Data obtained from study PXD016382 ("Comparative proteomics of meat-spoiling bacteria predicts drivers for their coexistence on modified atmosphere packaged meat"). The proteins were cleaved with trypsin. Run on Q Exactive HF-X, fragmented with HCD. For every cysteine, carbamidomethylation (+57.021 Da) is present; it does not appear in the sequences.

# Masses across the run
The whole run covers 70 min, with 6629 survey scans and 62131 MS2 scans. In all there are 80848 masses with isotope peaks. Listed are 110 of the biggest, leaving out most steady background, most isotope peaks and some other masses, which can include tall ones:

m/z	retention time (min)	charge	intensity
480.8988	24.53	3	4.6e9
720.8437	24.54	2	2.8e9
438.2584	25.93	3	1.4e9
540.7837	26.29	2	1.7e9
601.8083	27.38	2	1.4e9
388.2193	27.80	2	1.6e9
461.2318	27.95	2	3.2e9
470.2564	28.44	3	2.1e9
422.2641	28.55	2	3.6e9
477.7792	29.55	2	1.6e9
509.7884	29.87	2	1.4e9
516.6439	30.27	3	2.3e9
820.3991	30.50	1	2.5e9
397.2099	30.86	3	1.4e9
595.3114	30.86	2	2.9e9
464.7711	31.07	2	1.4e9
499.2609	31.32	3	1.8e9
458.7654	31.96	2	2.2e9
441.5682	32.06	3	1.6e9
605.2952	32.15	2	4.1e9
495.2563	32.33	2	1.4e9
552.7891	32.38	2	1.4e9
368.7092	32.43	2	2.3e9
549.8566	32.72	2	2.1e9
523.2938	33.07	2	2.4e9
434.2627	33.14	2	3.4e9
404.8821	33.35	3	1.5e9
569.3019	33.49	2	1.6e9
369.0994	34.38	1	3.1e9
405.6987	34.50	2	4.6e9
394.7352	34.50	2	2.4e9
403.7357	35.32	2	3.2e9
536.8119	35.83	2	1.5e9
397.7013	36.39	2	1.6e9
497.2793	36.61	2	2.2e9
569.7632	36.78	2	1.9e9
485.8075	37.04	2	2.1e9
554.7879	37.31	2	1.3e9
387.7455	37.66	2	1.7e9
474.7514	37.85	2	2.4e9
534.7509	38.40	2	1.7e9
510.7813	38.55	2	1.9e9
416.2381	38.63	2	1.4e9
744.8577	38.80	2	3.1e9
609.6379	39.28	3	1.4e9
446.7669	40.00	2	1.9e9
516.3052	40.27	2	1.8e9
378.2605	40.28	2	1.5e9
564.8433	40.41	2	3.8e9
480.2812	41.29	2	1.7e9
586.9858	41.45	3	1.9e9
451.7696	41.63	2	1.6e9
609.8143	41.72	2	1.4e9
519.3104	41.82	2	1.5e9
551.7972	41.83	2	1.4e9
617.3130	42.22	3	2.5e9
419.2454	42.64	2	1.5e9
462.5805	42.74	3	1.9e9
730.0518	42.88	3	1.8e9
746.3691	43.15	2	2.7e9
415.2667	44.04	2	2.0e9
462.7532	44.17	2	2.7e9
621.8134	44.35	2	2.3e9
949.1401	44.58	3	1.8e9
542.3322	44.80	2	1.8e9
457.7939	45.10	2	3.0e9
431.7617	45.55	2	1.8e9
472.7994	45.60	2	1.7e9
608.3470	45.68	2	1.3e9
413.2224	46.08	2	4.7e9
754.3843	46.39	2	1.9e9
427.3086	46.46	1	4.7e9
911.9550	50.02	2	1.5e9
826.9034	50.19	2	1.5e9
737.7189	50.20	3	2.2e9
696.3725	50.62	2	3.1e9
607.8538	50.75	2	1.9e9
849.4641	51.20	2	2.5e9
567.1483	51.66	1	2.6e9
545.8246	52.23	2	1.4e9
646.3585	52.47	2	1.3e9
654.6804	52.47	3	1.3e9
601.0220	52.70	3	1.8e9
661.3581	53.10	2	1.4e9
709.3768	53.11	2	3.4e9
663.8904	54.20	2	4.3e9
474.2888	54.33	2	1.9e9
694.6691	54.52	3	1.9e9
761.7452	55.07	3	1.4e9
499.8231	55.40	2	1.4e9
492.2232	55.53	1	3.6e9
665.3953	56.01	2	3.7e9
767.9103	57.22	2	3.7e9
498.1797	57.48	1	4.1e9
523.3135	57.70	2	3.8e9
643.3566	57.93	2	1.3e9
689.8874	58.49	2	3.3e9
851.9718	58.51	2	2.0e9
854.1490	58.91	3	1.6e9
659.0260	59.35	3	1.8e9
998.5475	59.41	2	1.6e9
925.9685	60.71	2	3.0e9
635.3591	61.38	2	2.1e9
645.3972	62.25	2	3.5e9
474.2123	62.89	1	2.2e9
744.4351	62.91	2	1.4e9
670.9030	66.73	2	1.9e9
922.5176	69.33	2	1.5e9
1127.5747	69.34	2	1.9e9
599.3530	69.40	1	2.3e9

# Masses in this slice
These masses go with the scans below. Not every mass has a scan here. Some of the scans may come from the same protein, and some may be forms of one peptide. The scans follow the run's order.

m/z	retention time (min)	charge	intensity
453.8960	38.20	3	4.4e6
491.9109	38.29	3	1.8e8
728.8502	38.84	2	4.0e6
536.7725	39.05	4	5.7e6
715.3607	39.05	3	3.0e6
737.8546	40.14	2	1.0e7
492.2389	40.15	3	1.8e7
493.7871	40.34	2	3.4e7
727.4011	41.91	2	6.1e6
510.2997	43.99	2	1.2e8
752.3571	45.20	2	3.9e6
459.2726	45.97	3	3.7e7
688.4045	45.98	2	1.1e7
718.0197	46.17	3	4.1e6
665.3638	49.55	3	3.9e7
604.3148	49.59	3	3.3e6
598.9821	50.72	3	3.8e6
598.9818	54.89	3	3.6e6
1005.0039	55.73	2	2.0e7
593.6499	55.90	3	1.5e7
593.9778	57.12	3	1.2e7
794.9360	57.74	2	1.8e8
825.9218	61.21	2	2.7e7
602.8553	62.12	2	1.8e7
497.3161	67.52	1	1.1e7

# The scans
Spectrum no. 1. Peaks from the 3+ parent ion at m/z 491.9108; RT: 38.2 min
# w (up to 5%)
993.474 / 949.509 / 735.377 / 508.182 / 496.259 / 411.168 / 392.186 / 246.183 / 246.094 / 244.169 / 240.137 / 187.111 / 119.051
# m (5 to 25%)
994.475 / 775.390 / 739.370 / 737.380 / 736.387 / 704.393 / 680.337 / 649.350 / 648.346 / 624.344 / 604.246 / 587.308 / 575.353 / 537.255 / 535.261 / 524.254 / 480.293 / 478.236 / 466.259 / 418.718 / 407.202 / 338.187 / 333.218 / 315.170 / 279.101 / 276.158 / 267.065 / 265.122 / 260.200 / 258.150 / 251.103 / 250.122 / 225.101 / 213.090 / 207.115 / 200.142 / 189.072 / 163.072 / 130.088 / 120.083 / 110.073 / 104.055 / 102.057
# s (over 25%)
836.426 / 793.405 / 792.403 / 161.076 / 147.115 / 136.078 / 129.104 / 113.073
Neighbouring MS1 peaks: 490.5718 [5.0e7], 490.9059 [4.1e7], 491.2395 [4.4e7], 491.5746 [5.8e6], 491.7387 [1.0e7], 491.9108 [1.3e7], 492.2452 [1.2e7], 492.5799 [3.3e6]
Putative IDs:
- NGESHLPDGSFSVK: confident
Fragment assignments:
y1 +K 147.115
y2 +V 246.183
y3 +S 333.218
y4 +F 480.293
y6 +GS 624.344
y7 +D 739.370
y8 +P 836.426
y8 2+ 418.718
y9 +L 949.509
y11 2+ +SH 587.308
y13 2+ +GE 680.337
y1-H2O 129.104
y1-NH3 130.088
y9-H2O 2+ 466.259
b5-NH3 508.182
internal SHL 338.187
internal GESH 411.168
immonium E 102.057
immonium H 110.073
immonium F 120.083

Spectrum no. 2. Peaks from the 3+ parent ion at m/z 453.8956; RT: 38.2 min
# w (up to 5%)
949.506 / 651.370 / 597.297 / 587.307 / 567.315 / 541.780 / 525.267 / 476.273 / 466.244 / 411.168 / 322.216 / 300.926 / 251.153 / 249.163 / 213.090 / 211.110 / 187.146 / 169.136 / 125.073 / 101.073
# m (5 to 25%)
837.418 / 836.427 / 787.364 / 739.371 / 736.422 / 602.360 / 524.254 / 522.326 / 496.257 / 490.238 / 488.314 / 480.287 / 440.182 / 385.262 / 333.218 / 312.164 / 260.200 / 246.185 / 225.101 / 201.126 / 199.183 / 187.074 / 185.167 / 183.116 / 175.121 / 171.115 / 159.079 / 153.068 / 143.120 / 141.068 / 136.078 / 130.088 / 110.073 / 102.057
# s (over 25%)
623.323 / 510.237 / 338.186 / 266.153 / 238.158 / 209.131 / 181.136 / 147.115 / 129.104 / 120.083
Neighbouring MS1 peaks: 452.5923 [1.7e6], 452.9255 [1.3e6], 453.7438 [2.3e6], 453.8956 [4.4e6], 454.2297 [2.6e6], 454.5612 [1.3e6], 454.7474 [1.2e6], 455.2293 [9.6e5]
Compared with scan 1, the neutral mass is about 114.05 Da lighter. The peaks in common include that scan's y1, y2, y3, y4, y7, y8, y9 and y11 2+.
Putative IDs:
- GESHLPDGSFSVK: confident
Fragment assignments:
y1 +K 147.115
y2 +V 246.185
y3 +S 333.218
y4 +F 480.287
y7 +DGS 739.371
y8 +P 836.427
y9 +L 949.506
y11 2+ +SH 587.307
b2 +GE 187.074
b4 +SH 411.168
b5 +L 524.254
y1-H2O 129.104
y1-NH3 130.088
a2 159.079
a5 496.257
internal SHL 338.186
immonium E 102.057
immonium H 110.073
immonium F 120.083

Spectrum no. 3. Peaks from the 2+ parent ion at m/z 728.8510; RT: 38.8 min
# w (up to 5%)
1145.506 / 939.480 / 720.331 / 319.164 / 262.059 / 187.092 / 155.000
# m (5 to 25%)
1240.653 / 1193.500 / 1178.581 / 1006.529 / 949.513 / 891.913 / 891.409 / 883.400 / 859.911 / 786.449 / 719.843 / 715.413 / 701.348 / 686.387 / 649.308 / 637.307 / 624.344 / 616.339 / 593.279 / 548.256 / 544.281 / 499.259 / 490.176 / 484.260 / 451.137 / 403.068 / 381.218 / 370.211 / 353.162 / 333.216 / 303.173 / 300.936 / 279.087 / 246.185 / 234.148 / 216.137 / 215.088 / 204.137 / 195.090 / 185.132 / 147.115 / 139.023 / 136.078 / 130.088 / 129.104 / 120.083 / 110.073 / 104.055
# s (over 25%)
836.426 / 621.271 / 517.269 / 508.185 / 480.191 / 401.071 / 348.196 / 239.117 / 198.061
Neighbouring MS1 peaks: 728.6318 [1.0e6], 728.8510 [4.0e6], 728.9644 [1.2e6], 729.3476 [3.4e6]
Putative IDs:
- N[Ammonia-loss]GESHLPDGSFSVK: doubtful
Fragment assignments:
y1 +K 147.115
y2 +V 246.185
y3 +S 333.216
y6 +GSF 624.344
y8 +PD 836.426
y9 +L 949.513
b5 508.185
b6 +L 621.271
y1-H2O 129.104
y1-NH3 130.088
b5-H2O 490.176
b12-H2O 1193.500
a5 480.191
a6 593.279
prec-H2O 2+ 719.843
prec-NH3 2+ 720.331
immonium H 110.073
immonium F 120.083

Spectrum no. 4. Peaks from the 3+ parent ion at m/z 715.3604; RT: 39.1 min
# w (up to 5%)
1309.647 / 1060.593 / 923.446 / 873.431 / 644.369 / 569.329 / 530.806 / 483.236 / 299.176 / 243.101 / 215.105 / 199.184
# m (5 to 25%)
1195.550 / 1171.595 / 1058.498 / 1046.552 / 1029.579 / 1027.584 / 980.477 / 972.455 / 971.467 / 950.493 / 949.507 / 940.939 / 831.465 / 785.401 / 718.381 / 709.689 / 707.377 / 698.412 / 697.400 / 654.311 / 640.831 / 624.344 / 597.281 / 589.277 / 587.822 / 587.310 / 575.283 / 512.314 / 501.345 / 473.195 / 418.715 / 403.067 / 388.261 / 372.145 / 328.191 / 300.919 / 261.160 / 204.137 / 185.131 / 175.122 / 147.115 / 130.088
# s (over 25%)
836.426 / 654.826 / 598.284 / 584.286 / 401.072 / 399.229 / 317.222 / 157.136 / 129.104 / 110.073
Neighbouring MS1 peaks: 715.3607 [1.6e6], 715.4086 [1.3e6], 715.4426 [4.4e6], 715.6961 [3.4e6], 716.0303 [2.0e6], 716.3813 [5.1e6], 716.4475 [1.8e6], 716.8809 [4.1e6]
Against scan 1, this peptide measures about 670.35 Da heavier. Recurring here: that scan's y1, y6, y8, y8 2+, y9 and y11 2+.
Putative IDs:
- AINTGGRN[Deamidated]GESHLPDGSFSVK: fairly confident
Fragment assignments:
y1 +K 147.115
y6 624.344
y8 +PD 836.426
y8 2+ 418.715
y9 +L 949.507
y11 2+ +SH 587.310
y18 2+ 923.446
y19 2+ +N 980.477
b2 +AI 185.131
b3 +N 299.176
b8 785.401
b10 +GE 971.467
b11 +S 1058.498
b12 +H 1195.550
b12 2+ 598.284
b13 2+ +L 654.826
y1-H2O 129.104
y1-NH3 130.088
b12-H2O 2+ 589.277
b19-H2O 2+ 940.939
a2 157.136
prec-NH3 3+ 709.689
immonium H 110.073

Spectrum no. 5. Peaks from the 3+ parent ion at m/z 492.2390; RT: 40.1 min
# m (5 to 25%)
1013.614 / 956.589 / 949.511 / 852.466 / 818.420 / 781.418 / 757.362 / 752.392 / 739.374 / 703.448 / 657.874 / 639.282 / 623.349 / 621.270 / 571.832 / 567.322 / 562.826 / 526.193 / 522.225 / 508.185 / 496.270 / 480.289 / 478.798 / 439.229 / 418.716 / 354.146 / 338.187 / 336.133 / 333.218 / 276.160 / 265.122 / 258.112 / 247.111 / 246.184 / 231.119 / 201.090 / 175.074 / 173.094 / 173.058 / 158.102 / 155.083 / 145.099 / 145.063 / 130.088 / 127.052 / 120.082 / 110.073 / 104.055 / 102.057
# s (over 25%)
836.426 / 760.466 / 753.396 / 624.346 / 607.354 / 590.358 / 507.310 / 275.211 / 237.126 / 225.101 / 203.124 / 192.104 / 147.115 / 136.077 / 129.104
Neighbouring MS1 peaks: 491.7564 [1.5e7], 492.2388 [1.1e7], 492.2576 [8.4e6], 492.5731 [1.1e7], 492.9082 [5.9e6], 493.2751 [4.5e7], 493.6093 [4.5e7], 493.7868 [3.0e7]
Against scan 1, the neutral mass is about 0.98 Da heavier. Shared peaks include that scan's y2, y3, y4, y6, y7, y8, y8 2+ and y9.
Putative IDs:
- N[Deamidated]GESHLPDGSFSVK: confident
Fragment assignments:
y1 +K 147.115
y2 +V 246.184
y3 +S 333.218
y4 +F 480.289
y5 +S 567.322
y6 +G 624.346
y7 +D 739.374
y8 +P 836.426
y8 2+ 418.716
y9 +L 949.511
b2 +N[Deamidated]G 173.058
b5 +ESH 526.193
b6 +L 639.282
y1-H2O 129.104
y1-NH3 130.088
y8-H2O 818.420
b5-H2O 508.185
b6-H2O 621.270
a2 145.063
internal ESH-H2O 336.133
internal SHL 338.187
internal ESH 354.146
immonium E 102.057
immonium H 110.073
immonium F 120.082

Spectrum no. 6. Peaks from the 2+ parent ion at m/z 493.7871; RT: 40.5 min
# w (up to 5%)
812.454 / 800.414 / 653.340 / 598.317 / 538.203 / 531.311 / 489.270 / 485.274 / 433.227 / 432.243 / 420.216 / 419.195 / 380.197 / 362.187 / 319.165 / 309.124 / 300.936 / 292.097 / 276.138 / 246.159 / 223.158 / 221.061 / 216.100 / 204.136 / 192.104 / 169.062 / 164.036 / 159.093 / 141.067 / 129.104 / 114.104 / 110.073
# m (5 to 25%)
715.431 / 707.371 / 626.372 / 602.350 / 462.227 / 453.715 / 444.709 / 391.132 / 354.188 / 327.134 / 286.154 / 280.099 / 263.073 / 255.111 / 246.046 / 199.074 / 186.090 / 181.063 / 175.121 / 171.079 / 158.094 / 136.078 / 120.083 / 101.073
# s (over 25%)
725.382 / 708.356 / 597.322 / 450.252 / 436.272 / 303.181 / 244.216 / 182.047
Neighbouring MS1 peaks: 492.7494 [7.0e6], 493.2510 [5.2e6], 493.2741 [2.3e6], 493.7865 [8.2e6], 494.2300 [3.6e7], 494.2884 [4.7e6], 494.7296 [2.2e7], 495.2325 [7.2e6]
Putative IDs:
- DRLAVAWR: fairly confident
Fragment assignments:
y1 +R 175.121
y3 +AW 432.243
y4 +V 531.311
y5 +A 602.350
y6 +L 715.431
y7 2+ +R 436.272
b6 626.372
b7 +W 812.454
y1-NH3 158.094
b2-NH3 255.111
prec-NH3 2+ 485.274
immonium W 159.093
Another precursor seems to contribute: DM[Oxidation]QFFGAR (2+), giving y2 246.159, b2 263.073, y3 303.181, b3 391.132, y4 450.252, b4 538.203, y5 597.322, y6 725.382

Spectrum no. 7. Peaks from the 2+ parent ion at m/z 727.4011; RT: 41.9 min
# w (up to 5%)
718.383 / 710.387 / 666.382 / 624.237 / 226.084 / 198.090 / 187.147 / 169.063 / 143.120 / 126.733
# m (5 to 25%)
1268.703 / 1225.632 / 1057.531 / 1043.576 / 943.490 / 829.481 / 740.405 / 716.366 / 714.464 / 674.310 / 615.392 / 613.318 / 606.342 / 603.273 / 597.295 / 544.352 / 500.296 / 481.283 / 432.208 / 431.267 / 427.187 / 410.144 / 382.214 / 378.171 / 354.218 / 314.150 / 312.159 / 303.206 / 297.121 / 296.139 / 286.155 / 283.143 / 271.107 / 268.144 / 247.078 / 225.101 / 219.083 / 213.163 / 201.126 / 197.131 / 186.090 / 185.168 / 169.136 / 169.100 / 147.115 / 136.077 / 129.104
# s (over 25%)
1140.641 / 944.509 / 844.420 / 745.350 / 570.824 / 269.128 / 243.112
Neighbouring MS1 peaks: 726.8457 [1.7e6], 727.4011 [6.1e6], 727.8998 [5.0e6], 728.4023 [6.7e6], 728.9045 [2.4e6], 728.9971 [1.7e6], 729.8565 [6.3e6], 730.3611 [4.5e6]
Putative IDs:
- ANGAPVDDVAIQGVK: fairly confident
Fragment assignments:
y1 +K 147.115
y3 +GV 303.206
y4 +Q 431.267
y5 +I 544.352
y6 +A 615.392
y7 +V 714.464
y8 +D 829.481
y9 +D 944.509
y11 +PV 1140.641
y11 2+ 570.824
y12 2+ +A 606.342
y13 +G 1268.703
b2 +AN 186.090
b3 +G 243.112
b4 +A 314.150
y1-H2O 129.104
b2-NH3 169.063
b3-H2O 225.101
b3-NH3 226.084
b4-H2O 296.139
b4-NH3 297.121
a4 286.155
prec-H2O 2+ 718.383
internal AP 169.100
internal PV-CO 169.136
internal PV 197.131
internal PVD 312.159
internal PVDD 427.187
internal PVDDVA 597.295

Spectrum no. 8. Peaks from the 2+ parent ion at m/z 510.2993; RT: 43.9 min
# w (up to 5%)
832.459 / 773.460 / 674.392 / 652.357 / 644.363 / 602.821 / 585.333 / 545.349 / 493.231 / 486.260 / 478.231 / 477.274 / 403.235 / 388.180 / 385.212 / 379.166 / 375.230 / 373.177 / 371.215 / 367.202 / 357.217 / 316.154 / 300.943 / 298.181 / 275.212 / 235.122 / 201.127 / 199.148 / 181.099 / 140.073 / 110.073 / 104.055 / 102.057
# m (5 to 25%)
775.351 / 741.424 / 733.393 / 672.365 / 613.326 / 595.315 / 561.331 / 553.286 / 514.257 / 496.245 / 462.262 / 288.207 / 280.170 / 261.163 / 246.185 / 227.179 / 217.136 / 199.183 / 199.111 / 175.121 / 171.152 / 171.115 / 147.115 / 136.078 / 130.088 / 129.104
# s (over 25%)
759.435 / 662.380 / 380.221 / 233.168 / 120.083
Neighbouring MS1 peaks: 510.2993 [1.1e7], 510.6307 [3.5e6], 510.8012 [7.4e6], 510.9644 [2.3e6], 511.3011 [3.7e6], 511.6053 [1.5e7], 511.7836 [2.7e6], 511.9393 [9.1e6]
Putative IDs:
- FLPTVSEVK: confident
Fragment assignments:
y1 +K 147.115
y2 +V 246.185
y3 +E 375.230
y4 +S 462.262
y5 +V 561.331
y6 +T 662.380
y7 +P 759.435
y7 2+ 380.221
b2 +FL 261.163
y1-H2O 129.104
y1-NH3 130.088
y3-H2O 357.217
y6-H2O 644.363
y7-H2O 741.424
y7-H2O 2+ 371.215
a2 233.168
internal PT-CO 171.115
internal PT-H2O 181.099
internal PT 199.111
internal TV 201.127
internal PTV-H2O 280.170
internal PTV 298.181
internal VSE 316.154
internal PTVS 385.212
internal PTVSE 514.257
internal PTVSEV 613.326
immonium E 102.057
immonium F 120.083

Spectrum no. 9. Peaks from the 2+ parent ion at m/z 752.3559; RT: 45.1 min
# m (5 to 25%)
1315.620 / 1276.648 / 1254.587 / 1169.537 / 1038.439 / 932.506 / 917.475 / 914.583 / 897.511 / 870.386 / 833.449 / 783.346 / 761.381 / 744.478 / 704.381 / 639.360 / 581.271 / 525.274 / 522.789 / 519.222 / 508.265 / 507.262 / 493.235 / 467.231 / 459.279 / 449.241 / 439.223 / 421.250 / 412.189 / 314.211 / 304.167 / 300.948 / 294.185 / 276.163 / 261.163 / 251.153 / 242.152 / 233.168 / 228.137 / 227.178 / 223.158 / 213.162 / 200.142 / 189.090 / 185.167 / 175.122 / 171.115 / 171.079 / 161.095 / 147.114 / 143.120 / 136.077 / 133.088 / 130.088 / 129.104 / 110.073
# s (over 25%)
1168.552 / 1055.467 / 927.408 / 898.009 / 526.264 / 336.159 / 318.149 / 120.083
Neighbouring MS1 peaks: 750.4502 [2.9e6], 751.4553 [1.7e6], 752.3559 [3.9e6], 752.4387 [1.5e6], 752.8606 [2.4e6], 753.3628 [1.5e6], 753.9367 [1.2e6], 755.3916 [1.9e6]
Putative IDs:
- STFIQGSW[Oxidation]NYER: fairly confident
Fragment assignments:
y1 +R 175.122
y2 +E 304.167
y3 +Y 467.231
y4 +N 581.271
y5 +W[Oxidation] 783.346
y6 +S 870.386
y7 +G 927.408
y8 +Q 1055.467
y9 +I 1168.552
y10 +F 1315.620
b2 +ST 189.090
b3 +F 336.159
b4 +I 449.241
y8-NH3 1038.439
b2-H2O 171.079
b3-H2O 318.149
a2 161.095
a4 421.250
internal FI-CO 233.168
internal IQ 242.152
internal FI 261.163
immonium F 120.083
immonium Y 136.077

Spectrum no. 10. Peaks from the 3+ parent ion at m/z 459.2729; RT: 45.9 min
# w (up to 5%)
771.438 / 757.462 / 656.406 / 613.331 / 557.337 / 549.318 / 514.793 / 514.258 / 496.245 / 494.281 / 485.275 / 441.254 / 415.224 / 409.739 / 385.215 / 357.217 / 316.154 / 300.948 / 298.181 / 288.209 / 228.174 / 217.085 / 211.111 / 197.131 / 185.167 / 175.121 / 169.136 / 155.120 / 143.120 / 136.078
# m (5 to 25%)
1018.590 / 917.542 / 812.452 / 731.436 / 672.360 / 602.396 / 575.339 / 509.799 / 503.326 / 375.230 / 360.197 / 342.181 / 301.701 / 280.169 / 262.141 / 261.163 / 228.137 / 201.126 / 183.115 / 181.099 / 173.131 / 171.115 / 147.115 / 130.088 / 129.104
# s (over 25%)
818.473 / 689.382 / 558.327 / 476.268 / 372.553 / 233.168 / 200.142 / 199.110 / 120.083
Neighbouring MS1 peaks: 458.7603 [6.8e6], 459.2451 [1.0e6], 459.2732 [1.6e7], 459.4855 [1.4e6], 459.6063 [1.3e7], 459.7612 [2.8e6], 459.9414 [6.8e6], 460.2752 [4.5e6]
Relative to scan 8, the neutral mass is about 356.21 Da heavier. The peaks in common include that scan's b2 and y1. Shifted by that mass: scan 8's y2 to 602.396 (y5 here), y3 to 731.436 (y6 here), y4 to 818.473 (y7 here), y5 to 917.542 (y8 here), y6 to 1018.590 (y9 here).
Putative IDs:
- FLPTVSEVKLDK: confident
Fragment assignments:
y1 +K 147.115
y2 +D 262.141
y3 +L 375.230
y4 +K 503.326
y5 +V 602.396
y5 2+ 301.701
y6 +E 731.436
y7 +S 818.473
y7 2+ 409.739
y8 +V 917.542
y9 +T 1018.590
y9 2+ 509.799
y10 3+ +P 372.553
b2 +FL 261.163
y1-H2O 129.104
y1-NH3 130.088
y3-H2O 357.217
b4-H2O 441.254
b10-NH3 2+ 549.318
a2 233.168
internal PT-CO 171.115
internal TV-CO 173.131
internal PT-H2O 181.099
internal TV-H2O 183.115
internal PT 199.110
internal TV 201.126
internal SE 217.085
internal VK 228.174
internal PTV-H2O 280.169
internal PTV 298.181
internal VSE 316.154
internal PTVS 385.215
internal VSEV 415.224
internal PTVSE 514.258
internal PTVSEV 613.331
immonium F 120.083

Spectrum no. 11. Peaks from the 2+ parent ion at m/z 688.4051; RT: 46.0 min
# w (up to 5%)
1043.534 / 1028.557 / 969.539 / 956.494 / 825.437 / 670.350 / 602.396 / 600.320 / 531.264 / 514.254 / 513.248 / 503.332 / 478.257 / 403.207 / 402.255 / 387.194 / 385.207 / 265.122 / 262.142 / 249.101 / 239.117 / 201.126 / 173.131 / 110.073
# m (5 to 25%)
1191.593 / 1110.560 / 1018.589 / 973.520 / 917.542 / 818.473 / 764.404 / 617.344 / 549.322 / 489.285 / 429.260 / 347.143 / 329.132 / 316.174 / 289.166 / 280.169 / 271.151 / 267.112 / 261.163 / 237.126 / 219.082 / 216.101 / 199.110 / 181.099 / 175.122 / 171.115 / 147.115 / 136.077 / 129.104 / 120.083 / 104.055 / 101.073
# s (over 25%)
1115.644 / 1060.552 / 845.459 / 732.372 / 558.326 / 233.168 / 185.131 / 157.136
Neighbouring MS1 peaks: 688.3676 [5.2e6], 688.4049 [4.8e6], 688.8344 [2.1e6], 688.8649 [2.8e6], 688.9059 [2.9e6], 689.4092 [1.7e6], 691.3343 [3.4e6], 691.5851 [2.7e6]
Same neutral mass as scan 10, in a different charge state and at about the same time. Shared peaks include scan 10's b2, y1, y2, y5, y7, y8 and y9.
Putative IDs:
- FLPTVSEVKLDK: confident
Fragment assignments:
y1 +K 147.115
y2 +D 262.142
y5 +VKL 602.396
y7 +SE 818.473
y8 +V 917.542
y9 +T 1018.589
y10 +P 1115.644
b2 +FL 261.163
y1-H2O 129.104
b10-NH3 2+ 549.322
a2 233.168
internal PTVSE 514.254
immonium F 120.083

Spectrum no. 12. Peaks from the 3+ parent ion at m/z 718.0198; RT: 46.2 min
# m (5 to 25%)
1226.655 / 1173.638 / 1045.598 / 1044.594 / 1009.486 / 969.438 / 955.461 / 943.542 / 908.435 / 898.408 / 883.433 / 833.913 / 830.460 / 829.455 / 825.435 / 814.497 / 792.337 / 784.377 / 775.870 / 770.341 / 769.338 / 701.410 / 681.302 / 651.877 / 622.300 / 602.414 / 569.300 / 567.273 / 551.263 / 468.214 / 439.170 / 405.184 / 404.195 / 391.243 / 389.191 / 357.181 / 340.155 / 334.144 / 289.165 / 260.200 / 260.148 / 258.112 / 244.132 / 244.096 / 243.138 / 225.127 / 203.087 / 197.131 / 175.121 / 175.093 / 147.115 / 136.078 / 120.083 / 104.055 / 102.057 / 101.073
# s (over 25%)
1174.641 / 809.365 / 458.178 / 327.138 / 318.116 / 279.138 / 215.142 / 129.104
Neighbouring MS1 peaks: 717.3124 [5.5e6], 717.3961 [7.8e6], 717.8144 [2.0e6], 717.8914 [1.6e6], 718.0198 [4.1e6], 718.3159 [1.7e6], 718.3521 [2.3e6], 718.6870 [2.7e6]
Putative IDs:
- ELDQVQELADKAHHVCPY: fairly confident
Fragment assignments:
y2 +PY 279.138
y3 +C 439.170
y13 2+ 784.377
y14 2+ +V 833.913
y16 2+ +DQ 955.461
b2 +EL 243.138
y13-NH3 2+ 775.870
b2-H2O 225.127
b3-H2O 340.155
b4-H2O 468.214
b9-NH3 1009.486
a1 102.057
a2 215.142
internal LDQ 357.181
immonium Q 101.073
immonium Y 136.078

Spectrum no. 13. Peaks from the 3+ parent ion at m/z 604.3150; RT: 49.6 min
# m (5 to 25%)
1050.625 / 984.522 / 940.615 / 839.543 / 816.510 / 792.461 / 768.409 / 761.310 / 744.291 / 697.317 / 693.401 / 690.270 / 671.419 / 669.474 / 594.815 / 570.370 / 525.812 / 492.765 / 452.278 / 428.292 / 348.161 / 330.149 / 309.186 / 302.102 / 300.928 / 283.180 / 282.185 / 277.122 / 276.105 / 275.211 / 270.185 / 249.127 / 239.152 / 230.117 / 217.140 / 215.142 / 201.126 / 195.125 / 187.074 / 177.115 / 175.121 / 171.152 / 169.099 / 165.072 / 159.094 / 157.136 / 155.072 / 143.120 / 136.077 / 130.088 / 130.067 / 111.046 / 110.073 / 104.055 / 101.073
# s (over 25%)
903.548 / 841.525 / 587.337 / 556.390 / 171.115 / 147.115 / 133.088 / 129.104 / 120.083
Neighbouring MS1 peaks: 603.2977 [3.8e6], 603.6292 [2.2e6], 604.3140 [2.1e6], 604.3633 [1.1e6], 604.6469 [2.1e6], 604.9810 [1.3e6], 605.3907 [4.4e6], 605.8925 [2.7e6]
Putative IDs:
- M[Oxidation]QNGGWAFSM[Oxidation]IPAIKK: confident
Fragment assignments:
y1 +K 147.115
y2 +K 275.211
y5 +PAI 556.390
y6 +I 669.474
y7 +M[Oxidation] 816.510
y8 +S 903.548
y8 2+ 452.278
y9 +F 1050.625
y9 2+ 525.812
y14 2+ 768.409
b2 +M[Oxidation]Q 276.105
b6 690.270
b7 +A 761.310
y1-H2O 129.104
y1-NH3 130.088
y5-NH3 2+ 270.185
y8-CH4SO 839.543
b7-CH4SO 697.317
b7-NH3 744.291
internal IPA 282.185
internal SM[Oxidation]I 348.161
immonium Q 101.073
immonium M 104.055
immonium F 120.083
immonium W 159.094

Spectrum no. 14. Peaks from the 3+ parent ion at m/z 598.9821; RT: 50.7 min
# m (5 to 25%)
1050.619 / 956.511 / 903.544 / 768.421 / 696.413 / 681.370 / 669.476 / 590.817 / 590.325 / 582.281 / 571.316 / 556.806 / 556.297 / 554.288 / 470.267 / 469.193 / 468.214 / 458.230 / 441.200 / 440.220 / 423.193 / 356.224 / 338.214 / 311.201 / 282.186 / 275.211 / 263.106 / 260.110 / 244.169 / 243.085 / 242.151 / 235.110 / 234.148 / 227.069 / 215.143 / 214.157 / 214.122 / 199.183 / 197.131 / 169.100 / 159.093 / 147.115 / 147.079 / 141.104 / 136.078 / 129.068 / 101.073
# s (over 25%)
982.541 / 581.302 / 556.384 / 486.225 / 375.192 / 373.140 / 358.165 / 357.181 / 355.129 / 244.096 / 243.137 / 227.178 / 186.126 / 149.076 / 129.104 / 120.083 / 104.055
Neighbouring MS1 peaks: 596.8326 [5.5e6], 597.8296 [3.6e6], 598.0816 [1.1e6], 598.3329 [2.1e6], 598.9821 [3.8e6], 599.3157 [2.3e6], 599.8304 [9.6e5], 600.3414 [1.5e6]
Relative to scan 13, this peptide measures about 16.00 Da lighter. The peaks in common include that scan's y1, y2, y5, y6, y8, y9 and y14 2+. Moved by the same mass: scan 13's b2 to 260.110.
Putative IDs:
- MQNGGWAFSM[Oxidation]IPAIKK: fairly confident
Fragment assignments:
y1 +K 147.115
y2 +K 275.211
y5 +PAI 556.384
y6 +I 669.476
y8 +SM[Oxidation] 903.544
y9 +F 1050.619
y14 2+ 768.421
b2 +MQ 260.110
y1-H2O 129.104
b2-NH3 243.085
internal IPA 282.186
immonium Q 101.073
immonium M 104.055
immonium F 120.083
immonium W 159.093

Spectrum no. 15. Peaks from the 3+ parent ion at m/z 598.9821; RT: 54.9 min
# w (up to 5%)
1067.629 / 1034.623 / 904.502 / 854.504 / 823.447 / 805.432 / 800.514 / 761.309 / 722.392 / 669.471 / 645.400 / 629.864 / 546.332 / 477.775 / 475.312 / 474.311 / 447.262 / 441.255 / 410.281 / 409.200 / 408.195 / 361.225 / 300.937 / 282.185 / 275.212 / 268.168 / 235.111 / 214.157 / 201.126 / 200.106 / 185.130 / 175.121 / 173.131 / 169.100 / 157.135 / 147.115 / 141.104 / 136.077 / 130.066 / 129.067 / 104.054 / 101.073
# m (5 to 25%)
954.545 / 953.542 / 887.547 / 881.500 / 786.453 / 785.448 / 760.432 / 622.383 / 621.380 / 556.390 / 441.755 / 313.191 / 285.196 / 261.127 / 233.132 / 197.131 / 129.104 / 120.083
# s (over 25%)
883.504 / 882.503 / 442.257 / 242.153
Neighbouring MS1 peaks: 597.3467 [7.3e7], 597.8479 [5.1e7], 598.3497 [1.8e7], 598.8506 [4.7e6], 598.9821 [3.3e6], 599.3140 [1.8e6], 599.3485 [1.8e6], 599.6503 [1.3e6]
Same precursor as scan 14, but 4 min later. A modification may sit on another residue here, which would move the fragments between the two sites. Recurring here: that scan's y1, y2, y5 and y6.
Putative IDs:
- M[Oxidation]QNGGWAFSMIPAIKK: fairly confident
Fragment assignments:
y1 +K 147.115
y2 +K 275.212
y5 +PAI 556.390
y6 +I 669.471
y7 +M 800.514
y8 +S 887.547
y9 +F 1034.623
y14 2+ 760.432
b7 761.309
y1-H2O 129.104
immonium Q 101.073
immonium M 104.054
immonium F 120.083

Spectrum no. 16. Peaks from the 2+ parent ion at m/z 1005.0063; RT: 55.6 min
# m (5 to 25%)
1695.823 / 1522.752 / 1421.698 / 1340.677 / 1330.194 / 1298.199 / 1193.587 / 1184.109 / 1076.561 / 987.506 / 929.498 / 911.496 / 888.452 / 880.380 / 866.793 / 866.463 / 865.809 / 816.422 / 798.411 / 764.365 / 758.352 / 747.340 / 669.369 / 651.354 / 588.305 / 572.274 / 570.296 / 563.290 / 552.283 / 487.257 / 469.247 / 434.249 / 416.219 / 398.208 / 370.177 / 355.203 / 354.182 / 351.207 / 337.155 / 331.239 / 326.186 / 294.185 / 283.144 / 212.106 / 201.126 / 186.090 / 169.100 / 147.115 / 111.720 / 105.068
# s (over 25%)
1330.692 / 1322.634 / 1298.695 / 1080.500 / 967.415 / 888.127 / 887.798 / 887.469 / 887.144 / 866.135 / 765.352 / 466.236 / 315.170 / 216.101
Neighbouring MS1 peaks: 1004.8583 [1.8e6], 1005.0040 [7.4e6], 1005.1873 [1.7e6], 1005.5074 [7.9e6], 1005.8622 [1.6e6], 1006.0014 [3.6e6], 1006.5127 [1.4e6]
Putative IDs:
- SQVTATVELLSDPSDN[Deamidated]GFK: confident
Fragment assignments:
y1 +K 147.115
y2 +F 294.185
y3 +G 351.207
y4 +N[Deamidated] 466.236
y7 +PSD 765.352
y8 +D 880.380
y9 +S 967.415
y10 +L 1080.500
y11 +L 1193.587
y12 +E 1322.634
y13 +V 1421.698
y14 +T 1522.752
b2 +SQ 216.101
b3 +V 315.170
b4 +T 416.219
b5 +A 487.257
b6 +T 588.305
b8 +VE 816.422
b9 +L 929.498
y7-H2O 747.340
y17-H2O 2+ 888.452
b4-H2O 398.208
b5-H2O 469.247
b6-H2O 570.296
b7-H2O 669.369
b8-H2O 798.411
b9-H2O 911.496
internal VT 201.126

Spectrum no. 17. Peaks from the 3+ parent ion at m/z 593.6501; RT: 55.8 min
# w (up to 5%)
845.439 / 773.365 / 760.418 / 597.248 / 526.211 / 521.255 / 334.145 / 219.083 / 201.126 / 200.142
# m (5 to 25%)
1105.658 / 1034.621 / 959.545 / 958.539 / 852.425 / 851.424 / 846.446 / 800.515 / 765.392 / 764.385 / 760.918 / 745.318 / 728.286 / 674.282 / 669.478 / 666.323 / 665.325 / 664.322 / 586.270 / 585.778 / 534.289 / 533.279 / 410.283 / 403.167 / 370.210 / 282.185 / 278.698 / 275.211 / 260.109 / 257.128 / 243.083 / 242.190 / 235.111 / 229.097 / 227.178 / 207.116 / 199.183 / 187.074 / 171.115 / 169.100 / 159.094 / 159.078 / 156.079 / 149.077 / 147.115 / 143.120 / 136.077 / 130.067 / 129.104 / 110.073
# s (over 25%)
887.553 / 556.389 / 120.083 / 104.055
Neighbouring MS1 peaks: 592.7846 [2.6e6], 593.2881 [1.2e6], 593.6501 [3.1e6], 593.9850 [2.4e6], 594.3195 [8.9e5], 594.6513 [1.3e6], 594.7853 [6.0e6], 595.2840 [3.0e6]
Compared with scan 14, the neutral mass is about 16.00 Da lighter. The peaks in common include that scan's b2, y1, y2, y5 and y6. Shifted by that mass, divided by the ion's charge: that scan's y8 to 887.553, y9 to 1034.621, y14 2+ to 760.418.
Putative IDs:
- MQNGGWAFSMIPAIKK: confident
Fragment assignments:
y1 +K 147.115
y2 +K 275.211
y5 +PAI 556.389
y5 2+ 278.698
y6 +I 669.478
y7 +M 800.515
y8 +S 887.553
y9 +F 1034.621
y10 +A 1105.658
y14 2+ 760.418
b2 +MQ 260.109
b6 674.282
b7 +A 745.318
y1-H2O 129.104
b2-NH3 243.083
b7-NH3 728.286
internal PA 169.100
internal FS-CO 207.116
internal SM 219.083
internal NGG 229.097
internal FS 235.111
internal IK 242.190
internal IPA 282.185
internal PAIK 410.283
immonium M 104.055
immonium F 120.083
immonium W 159.094
y14 2+ isotope 760.918

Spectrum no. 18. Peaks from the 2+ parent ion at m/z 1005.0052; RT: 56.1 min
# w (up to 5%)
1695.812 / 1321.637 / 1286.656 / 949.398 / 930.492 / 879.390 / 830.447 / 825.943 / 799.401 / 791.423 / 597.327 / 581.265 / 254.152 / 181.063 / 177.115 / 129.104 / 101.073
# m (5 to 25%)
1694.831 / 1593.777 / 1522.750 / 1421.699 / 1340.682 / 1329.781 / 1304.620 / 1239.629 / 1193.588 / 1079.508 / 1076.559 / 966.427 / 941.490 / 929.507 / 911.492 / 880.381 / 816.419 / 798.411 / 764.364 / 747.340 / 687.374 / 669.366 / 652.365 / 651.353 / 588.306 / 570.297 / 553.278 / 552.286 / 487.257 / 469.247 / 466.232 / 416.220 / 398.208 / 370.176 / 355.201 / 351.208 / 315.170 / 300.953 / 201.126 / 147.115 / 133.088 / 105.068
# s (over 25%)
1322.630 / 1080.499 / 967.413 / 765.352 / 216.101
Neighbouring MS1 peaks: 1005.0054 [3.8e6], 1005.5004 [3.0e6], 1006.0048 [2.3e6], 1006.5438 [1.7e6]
Same precursor as scan 16 and at about the same time. The peaks in common include scan 16's y7, y8, y9, y10, y11, y12, y13 and y14.
Putative IDs:
- SQVTATVELLSDPSDN[Deamidated]GFK: confident
Fragment assignments:
y1 +K 147.115
y3 +GF 351.208
y4 +N[Deamidated] 466.232
y5 +D 581.265
y7 +PS 765.352
y8 +D 880.381
y9 +S 967.413
y10 +L 1080.499
y11 +L 1193.588
y12 +E 1322.630
y13 +V 1421.699
y14 +T 1522.750
y15 +A 1593.777
y16 +T 1694.831
b2 +SQ 216.101
b3 +V 315.170
b4 +T 416.220
b5 +A 487.257
b6 +T 588.306
b7 +V 687.374
b8 +E 816.419
b9 +L 929.507
y1-H2O 129.104
y7-H2O 747.340
y9-H2O 949.398
y12-H2O 1304.620
b4-H2O 398.208
b5-H2O 469.247
b6-H2O 570.297
b7-H2O 669.366
b8-H2O 798.411
b8-NH3 799.401
b9-H2O 911.492
internal VT 201.126
immonium Q 101.073

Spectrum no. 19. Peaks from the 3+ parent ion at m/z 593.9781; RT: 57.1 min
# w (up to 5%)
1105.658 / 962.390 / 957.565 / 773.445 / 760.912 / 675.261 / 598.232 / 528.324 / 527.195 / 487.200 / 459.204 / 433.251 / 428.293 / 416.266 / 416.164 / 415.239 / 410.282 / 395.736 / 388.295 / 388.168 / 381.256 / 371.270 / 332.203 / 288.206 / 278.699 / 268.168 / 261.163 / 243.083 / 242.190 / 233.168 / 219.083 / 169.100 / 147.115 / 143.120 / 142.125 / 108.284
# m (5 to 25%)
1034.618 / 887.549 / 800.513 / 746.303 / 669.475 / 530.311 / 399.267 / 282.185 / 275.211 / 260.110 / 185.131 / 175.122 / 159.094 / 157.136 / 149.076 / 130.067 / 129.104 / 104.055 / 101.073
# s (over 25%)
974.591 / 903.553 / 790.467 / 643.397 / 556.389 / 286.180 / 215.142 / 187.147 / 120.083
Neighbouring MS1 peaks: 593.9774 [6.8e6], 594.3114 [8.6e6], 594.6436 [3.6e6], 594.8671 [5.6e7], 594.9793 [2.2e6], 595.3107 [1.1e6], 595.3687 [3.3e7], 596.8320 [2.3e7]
Relative to scan 17, this peptide measures about 0.98 Da heavier. Shared peaks include that scan's y2, y5, y5 2+, y6, y7, y8, y9 and y10. Moved by the same mass, divided by the ion's charge: that scan's b6 to 675.261, b7 to 746.303, y14 2+ to 760.912.
Putative IDs:
- MQN[Deamidated]GGWAFSMIPAIKK: fairly confident
Fragment assignments:
y1 +K 147.115
y2 +K 275.211
y3 +I 388.295
y5 +PA 556.389
y5 2+ 278.699
y6 +I 669.475
y7 +M 800.513
y8 +S 887.549
y9 +F 1034.618
y10 +A 1105.658
y14 2+ 760.912
b2 +MQ 260.110
b6 675.261
b7 +A 746.303
y1-H2O 129.104
y3-NH3 371.270
b2-NH3 243.083
b9-H2O 962.390
internal IPA 282.185
internal PAIK 410.282
internal N[Deamidated]GGW 416.164
immonium Q 101.073
immonium M 104.055
immonium F 120.083
immonium W 159.094

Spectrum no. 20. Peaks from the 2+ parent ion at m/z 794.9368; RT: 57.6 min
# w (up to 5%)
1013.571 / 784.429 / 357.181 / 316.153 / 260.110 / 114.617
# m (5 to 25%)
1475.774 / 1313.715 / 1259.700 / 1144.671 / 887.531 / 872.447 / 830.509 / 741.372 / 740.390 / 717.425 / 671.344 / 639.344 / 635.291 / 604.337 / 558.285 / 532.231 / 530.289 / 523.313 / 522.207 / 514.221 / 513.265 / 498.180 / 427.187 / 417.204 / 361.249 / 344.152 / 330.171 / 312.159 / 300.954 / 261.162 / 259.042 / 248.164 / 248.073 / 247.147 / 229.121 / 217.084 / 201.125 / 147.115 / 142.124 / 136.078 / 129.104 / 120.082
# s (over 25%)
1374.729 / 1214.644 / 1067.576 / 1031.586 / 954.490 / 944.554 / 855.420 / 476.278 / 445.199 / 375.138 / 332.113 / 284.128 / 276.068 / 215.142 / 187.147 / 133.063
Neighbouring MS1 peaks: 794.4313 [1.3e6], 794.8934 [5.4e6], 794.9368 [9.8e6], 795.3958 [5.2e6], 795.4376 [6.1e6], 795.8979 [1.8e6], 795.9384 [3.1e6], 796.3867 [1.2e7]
Putative IDs:
- ITDDLSGGLLQDITK: confident
Fragment assignments:
y1 +K 147.115
y2 +T 248.164
y3 +I 361.249
y4 +D 476.278
y5 +Q 604.337
y6 +L 717.425
y7 +L 830.509
y8 +G 887.531
y9 +G 944.554
y10 +S 1031.586
y11 +L 1144.671
y12 +D 1259.700
y13 +D 1374.729
y14 +T 1475.774
b2 +IT 215.142
b3 +D 330.171
b4 +D 445.199
b5 +L 558.285
b9 872.447
y1-H2O 129.104
y10-H2O 1013.571
b3-H2O 312.159
b4-H2O 427.187
a2 187.147
a4 417.204
a5 530.289
internal LS 201.125
internal TD 217.084
internal DL 229.121
internal DLS 316.153
internal TDD 332.113
internal DDL 344.152
internal LQD 357.181
Another precursor seems to contribute: DCVFLVDTYDTLK (2+), giving b2 276.068, b3 375.138, b4 522.207, b5 635.291, y5 639.344, y6 740.390, y7 855.420, y8 954.490, y9 1067.576, y10 1214.644, y11 1313.715

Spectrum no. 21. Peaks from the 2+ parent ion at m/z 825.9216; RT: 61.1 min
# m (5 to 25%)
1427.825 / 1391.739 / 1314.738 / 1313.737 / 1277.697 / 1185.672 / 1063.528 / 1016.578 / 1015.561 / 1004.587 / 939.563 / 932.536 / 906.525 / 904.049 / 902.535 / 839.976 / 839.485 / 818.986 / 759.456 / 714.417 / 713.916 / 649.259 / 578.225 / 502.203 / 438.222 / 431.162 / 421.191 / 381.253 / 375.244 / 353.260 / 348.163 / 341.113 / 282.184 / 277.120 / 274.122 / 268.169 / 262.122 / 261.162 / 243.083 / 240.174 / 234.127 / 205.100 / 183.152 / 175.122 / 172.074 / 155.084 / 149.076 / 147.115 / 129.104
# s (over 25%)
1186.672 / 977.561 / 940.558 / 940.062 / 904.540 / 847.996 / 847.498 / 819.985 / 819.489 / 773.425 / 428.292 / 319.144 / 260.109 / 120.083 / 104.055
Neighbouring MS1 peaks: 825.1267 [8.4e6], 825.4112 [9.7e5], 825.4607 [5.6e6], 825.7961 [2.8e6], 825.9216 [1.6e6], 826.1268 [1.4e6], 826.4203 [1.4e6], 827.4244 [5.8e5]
Against scan 17, the neutral mass is about 128.10 Da lighter. Shared peaks include scan 17's b2 and y1. Shifted by that mass: scan 17's y5 to 428.292 (y4 here), y8 to 759.456 (y7 here), y9 to 906.525 (y8 here), y10 to 977.561 (y9 here).
Putative IDs:
- MQNGGWAFSMIPAIK: fairly confident
Fragment assignments:
y1 +K 147.115
y4 +PAI 428.292
y7 +SMI 759.456
y8 +F 906.525
y9 +A 977.561
y12 +GGW 1277.697
y13 +N 1391.739
b2 +MQ 260.109
y1-H2O 129.104
b2-NH3 243.083
internal IPA 282.184
immonium M 104.055
immonium F 120.083
Another precursor seems to contribute: FGNFEAIGPILQGLNKPVSDLSR (3+), giving y1 175.122, b2 205.100, b3 319.144, y7 773.425, y9 1015.561, y11 1185.672, y12 1313.737

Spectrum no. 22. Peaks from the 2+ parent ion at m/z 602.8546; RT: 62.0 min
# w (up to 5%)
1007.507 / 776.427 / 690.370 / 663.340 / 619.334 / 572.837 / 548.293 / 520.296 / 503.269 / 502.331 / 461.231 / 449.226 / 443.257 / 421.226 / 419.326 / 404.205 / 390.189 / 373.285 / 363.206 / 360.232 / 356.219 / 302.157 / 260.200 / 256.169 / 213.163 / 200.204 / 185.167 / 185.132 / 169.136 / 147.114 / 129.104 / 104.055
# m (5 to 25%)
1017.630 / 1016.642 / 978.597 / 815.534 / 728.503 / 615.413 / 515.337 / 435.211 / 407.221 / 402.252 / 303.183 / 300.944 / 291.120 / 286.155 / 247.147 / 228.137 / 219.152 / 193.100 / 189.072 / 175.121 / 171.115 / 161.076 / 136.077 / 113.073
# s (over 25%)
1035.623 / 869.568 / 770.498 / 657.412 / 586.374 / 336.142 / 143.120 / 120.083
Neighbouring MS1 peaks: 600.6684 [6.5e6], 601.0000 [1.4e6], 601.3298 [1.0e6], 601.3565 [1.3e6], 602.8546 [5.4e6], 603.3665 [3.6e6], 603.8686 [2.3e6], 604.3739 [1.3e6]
Putative IDs:
- GMFVLAALVQR: confident
Fragment assignments:
y1 +R 175.121
y2 +Q 303.183
y3 +V 402.252
y4 +L 515.337
y5 +A 586.374
y6 +A 657.412
y7 +L 770.498
y8 +V 869.568
y9 +F 1016.642
b2 +GM 189.072
b3 +F 336.142
b4 +V 435.211
b5 +L 548.293
b6 +A 619.334
b7 +A 690.370
y2-NH3 286.155
a2 161.076
internal LA 185.132
internal VL-CO 185.167
internal VL 213.163
internal FV-CO 219.152
internal VQ 228.137
internal FV 247.147
internal LAA 256.169
internal FVL 360.232
immonium M 104.055
immonium F 120.083

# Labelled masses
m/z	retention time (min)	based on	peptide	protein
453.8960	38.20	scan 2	GESHLPDGSFSVK	Organic hydroperoxide resistance protein (A0AAW9K668)
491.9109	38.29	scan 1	NGESHLPDGSFSVK	Organic hydroperoxide resistance protein (A0AAW9K668)
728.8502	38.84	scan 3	N[Ammonia-loss]GESHLPDGSFSVK (only a guess)	Organic hydroperoxide resistance protein (A0AAW9K668), if the peptide is right
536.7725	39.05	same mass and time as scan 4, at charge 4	AINTGGRN[Deamidated]GESHLPDGSFSVK	Organic hydroperoxide resistance protein (A0AAW9K668)
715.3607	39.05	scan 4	AINTGGRN[Deamidated]GESHLPDGSFSVK	Organic hydroperoxide resistance protein (A0AAW9K668)
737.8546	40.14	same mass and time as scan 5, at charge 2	N[Deamidated]GESHLPDGSFSVK	Organic hydroperoxide resistance protein (A0AAW9K668)
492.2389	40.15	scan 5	N[Deamidated]GESHLPDGSFSVK	Organic hydroperoxide resistance protein (A0AAW9K668)
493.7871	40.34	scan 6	DRLAVAWR	PTS system mannose/fructose/sorbose family transporter subunit IID (A0AAW9JX63)
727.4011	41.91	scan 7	ANGAPVDDVAIQGVK	PTS system mannose/fructose/sorbose family transporter subunit IID (A0AAW9JX63)
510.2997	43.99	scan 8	FLPTVSEVK	PTS system mannose/fructose/sorbose family transporter subunit IID (A0AAW9JX63)
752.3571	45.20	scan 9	STFIQGSW[Oxidation]NYER	PTS system mannose/fructose/sorbose family transporter subunit IID (A0AAW9JX63)
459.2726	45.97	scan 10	FLPTVSEVKLDK	PTS system mannose/fructose/sorbose family transporter subunit IID (A0AAW9JX63)
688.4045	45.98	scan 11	FLPTVSEVKLDK	PTS system mannose/fructose/sorbose family transporter subunit IID (A0AAW9JX63)
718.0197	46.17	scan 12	ELDQVQELADKAHHVCPY	Organic hydroperoxide resistance protein (A0AAW9K668)
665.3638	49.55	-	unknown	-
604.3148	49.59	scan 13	M[Oxidation]QNGGWAFSM[Oxidation]IPAIKK	PTS system mannose/fructose/sorbose family transporter subunit IID (A0AAW9JX63)
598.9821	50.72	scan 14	MQNGGWAFSM[Oxidation]IPAIKK	PTS system mannose/fructose/sorbose family transporter subunit IID (A0AAW9JX63)
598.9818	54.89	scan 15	M[Oxidation]QNGGWAFSMIPAIKK	PTS system mannose/fructose/sorbose family transporter subunit IID (A0AAW9JX63)
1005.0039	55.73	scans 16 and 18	SQVTATVELLSDPSDN[Deamidated]GFK	Organic hydroperoxide resistance protein (A0AAW9K668)
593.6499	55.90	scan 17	MQNGGWAFSMIPAIKK	PTS system mannose/fructose/sorbose family transporter subunit IID (A0AAW9JX63)
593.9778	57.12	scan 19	MQN[Deamidated]GGWAFSMIPAIKK	PTS system mannose/fructose/sorbose family transporter subunit IID (A0AAW9JX63)
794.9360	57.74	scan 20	ITDDLSGGLLQDITK	PTS system mannose/fructose/sorbose family transporter subunit IID (A0AAW9JX63)
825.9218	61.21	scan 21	MQNGGWAFSMIPAIK	PTS system mannose/fructose/sorbose family transporter subunit IID (A0AAW9JX63)
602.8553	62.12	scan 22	GMFVLAALVQR	PTS system mannose/fructose/sorbose family transporter subunit IID (A0AAW9JX63)
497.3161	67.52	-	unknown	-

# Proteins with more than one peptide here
- Scans 1, 2, 4, 5, 12, 16 and 18: 5 peptides of Organic hydroperoxide resistance protein (RAK27_09545, A0AAW9K668). These scans cover residues 12-32, 77-95 and 108-125 of its 145 residues. Scan 3 may belong here too.
- Scans 6, 7, 8, 9, 10, 11, 13, 14, 15, 17, 19, 20, 21 and 22: 9 peptides of PTS system mannose/fructose/sorbose family transporter subunit IID (RAK27_14625, A0AAW9JX63). These scans cover residues 11-46, 87-101, 169-183, 189-199 and 205-216 of its 303 residues.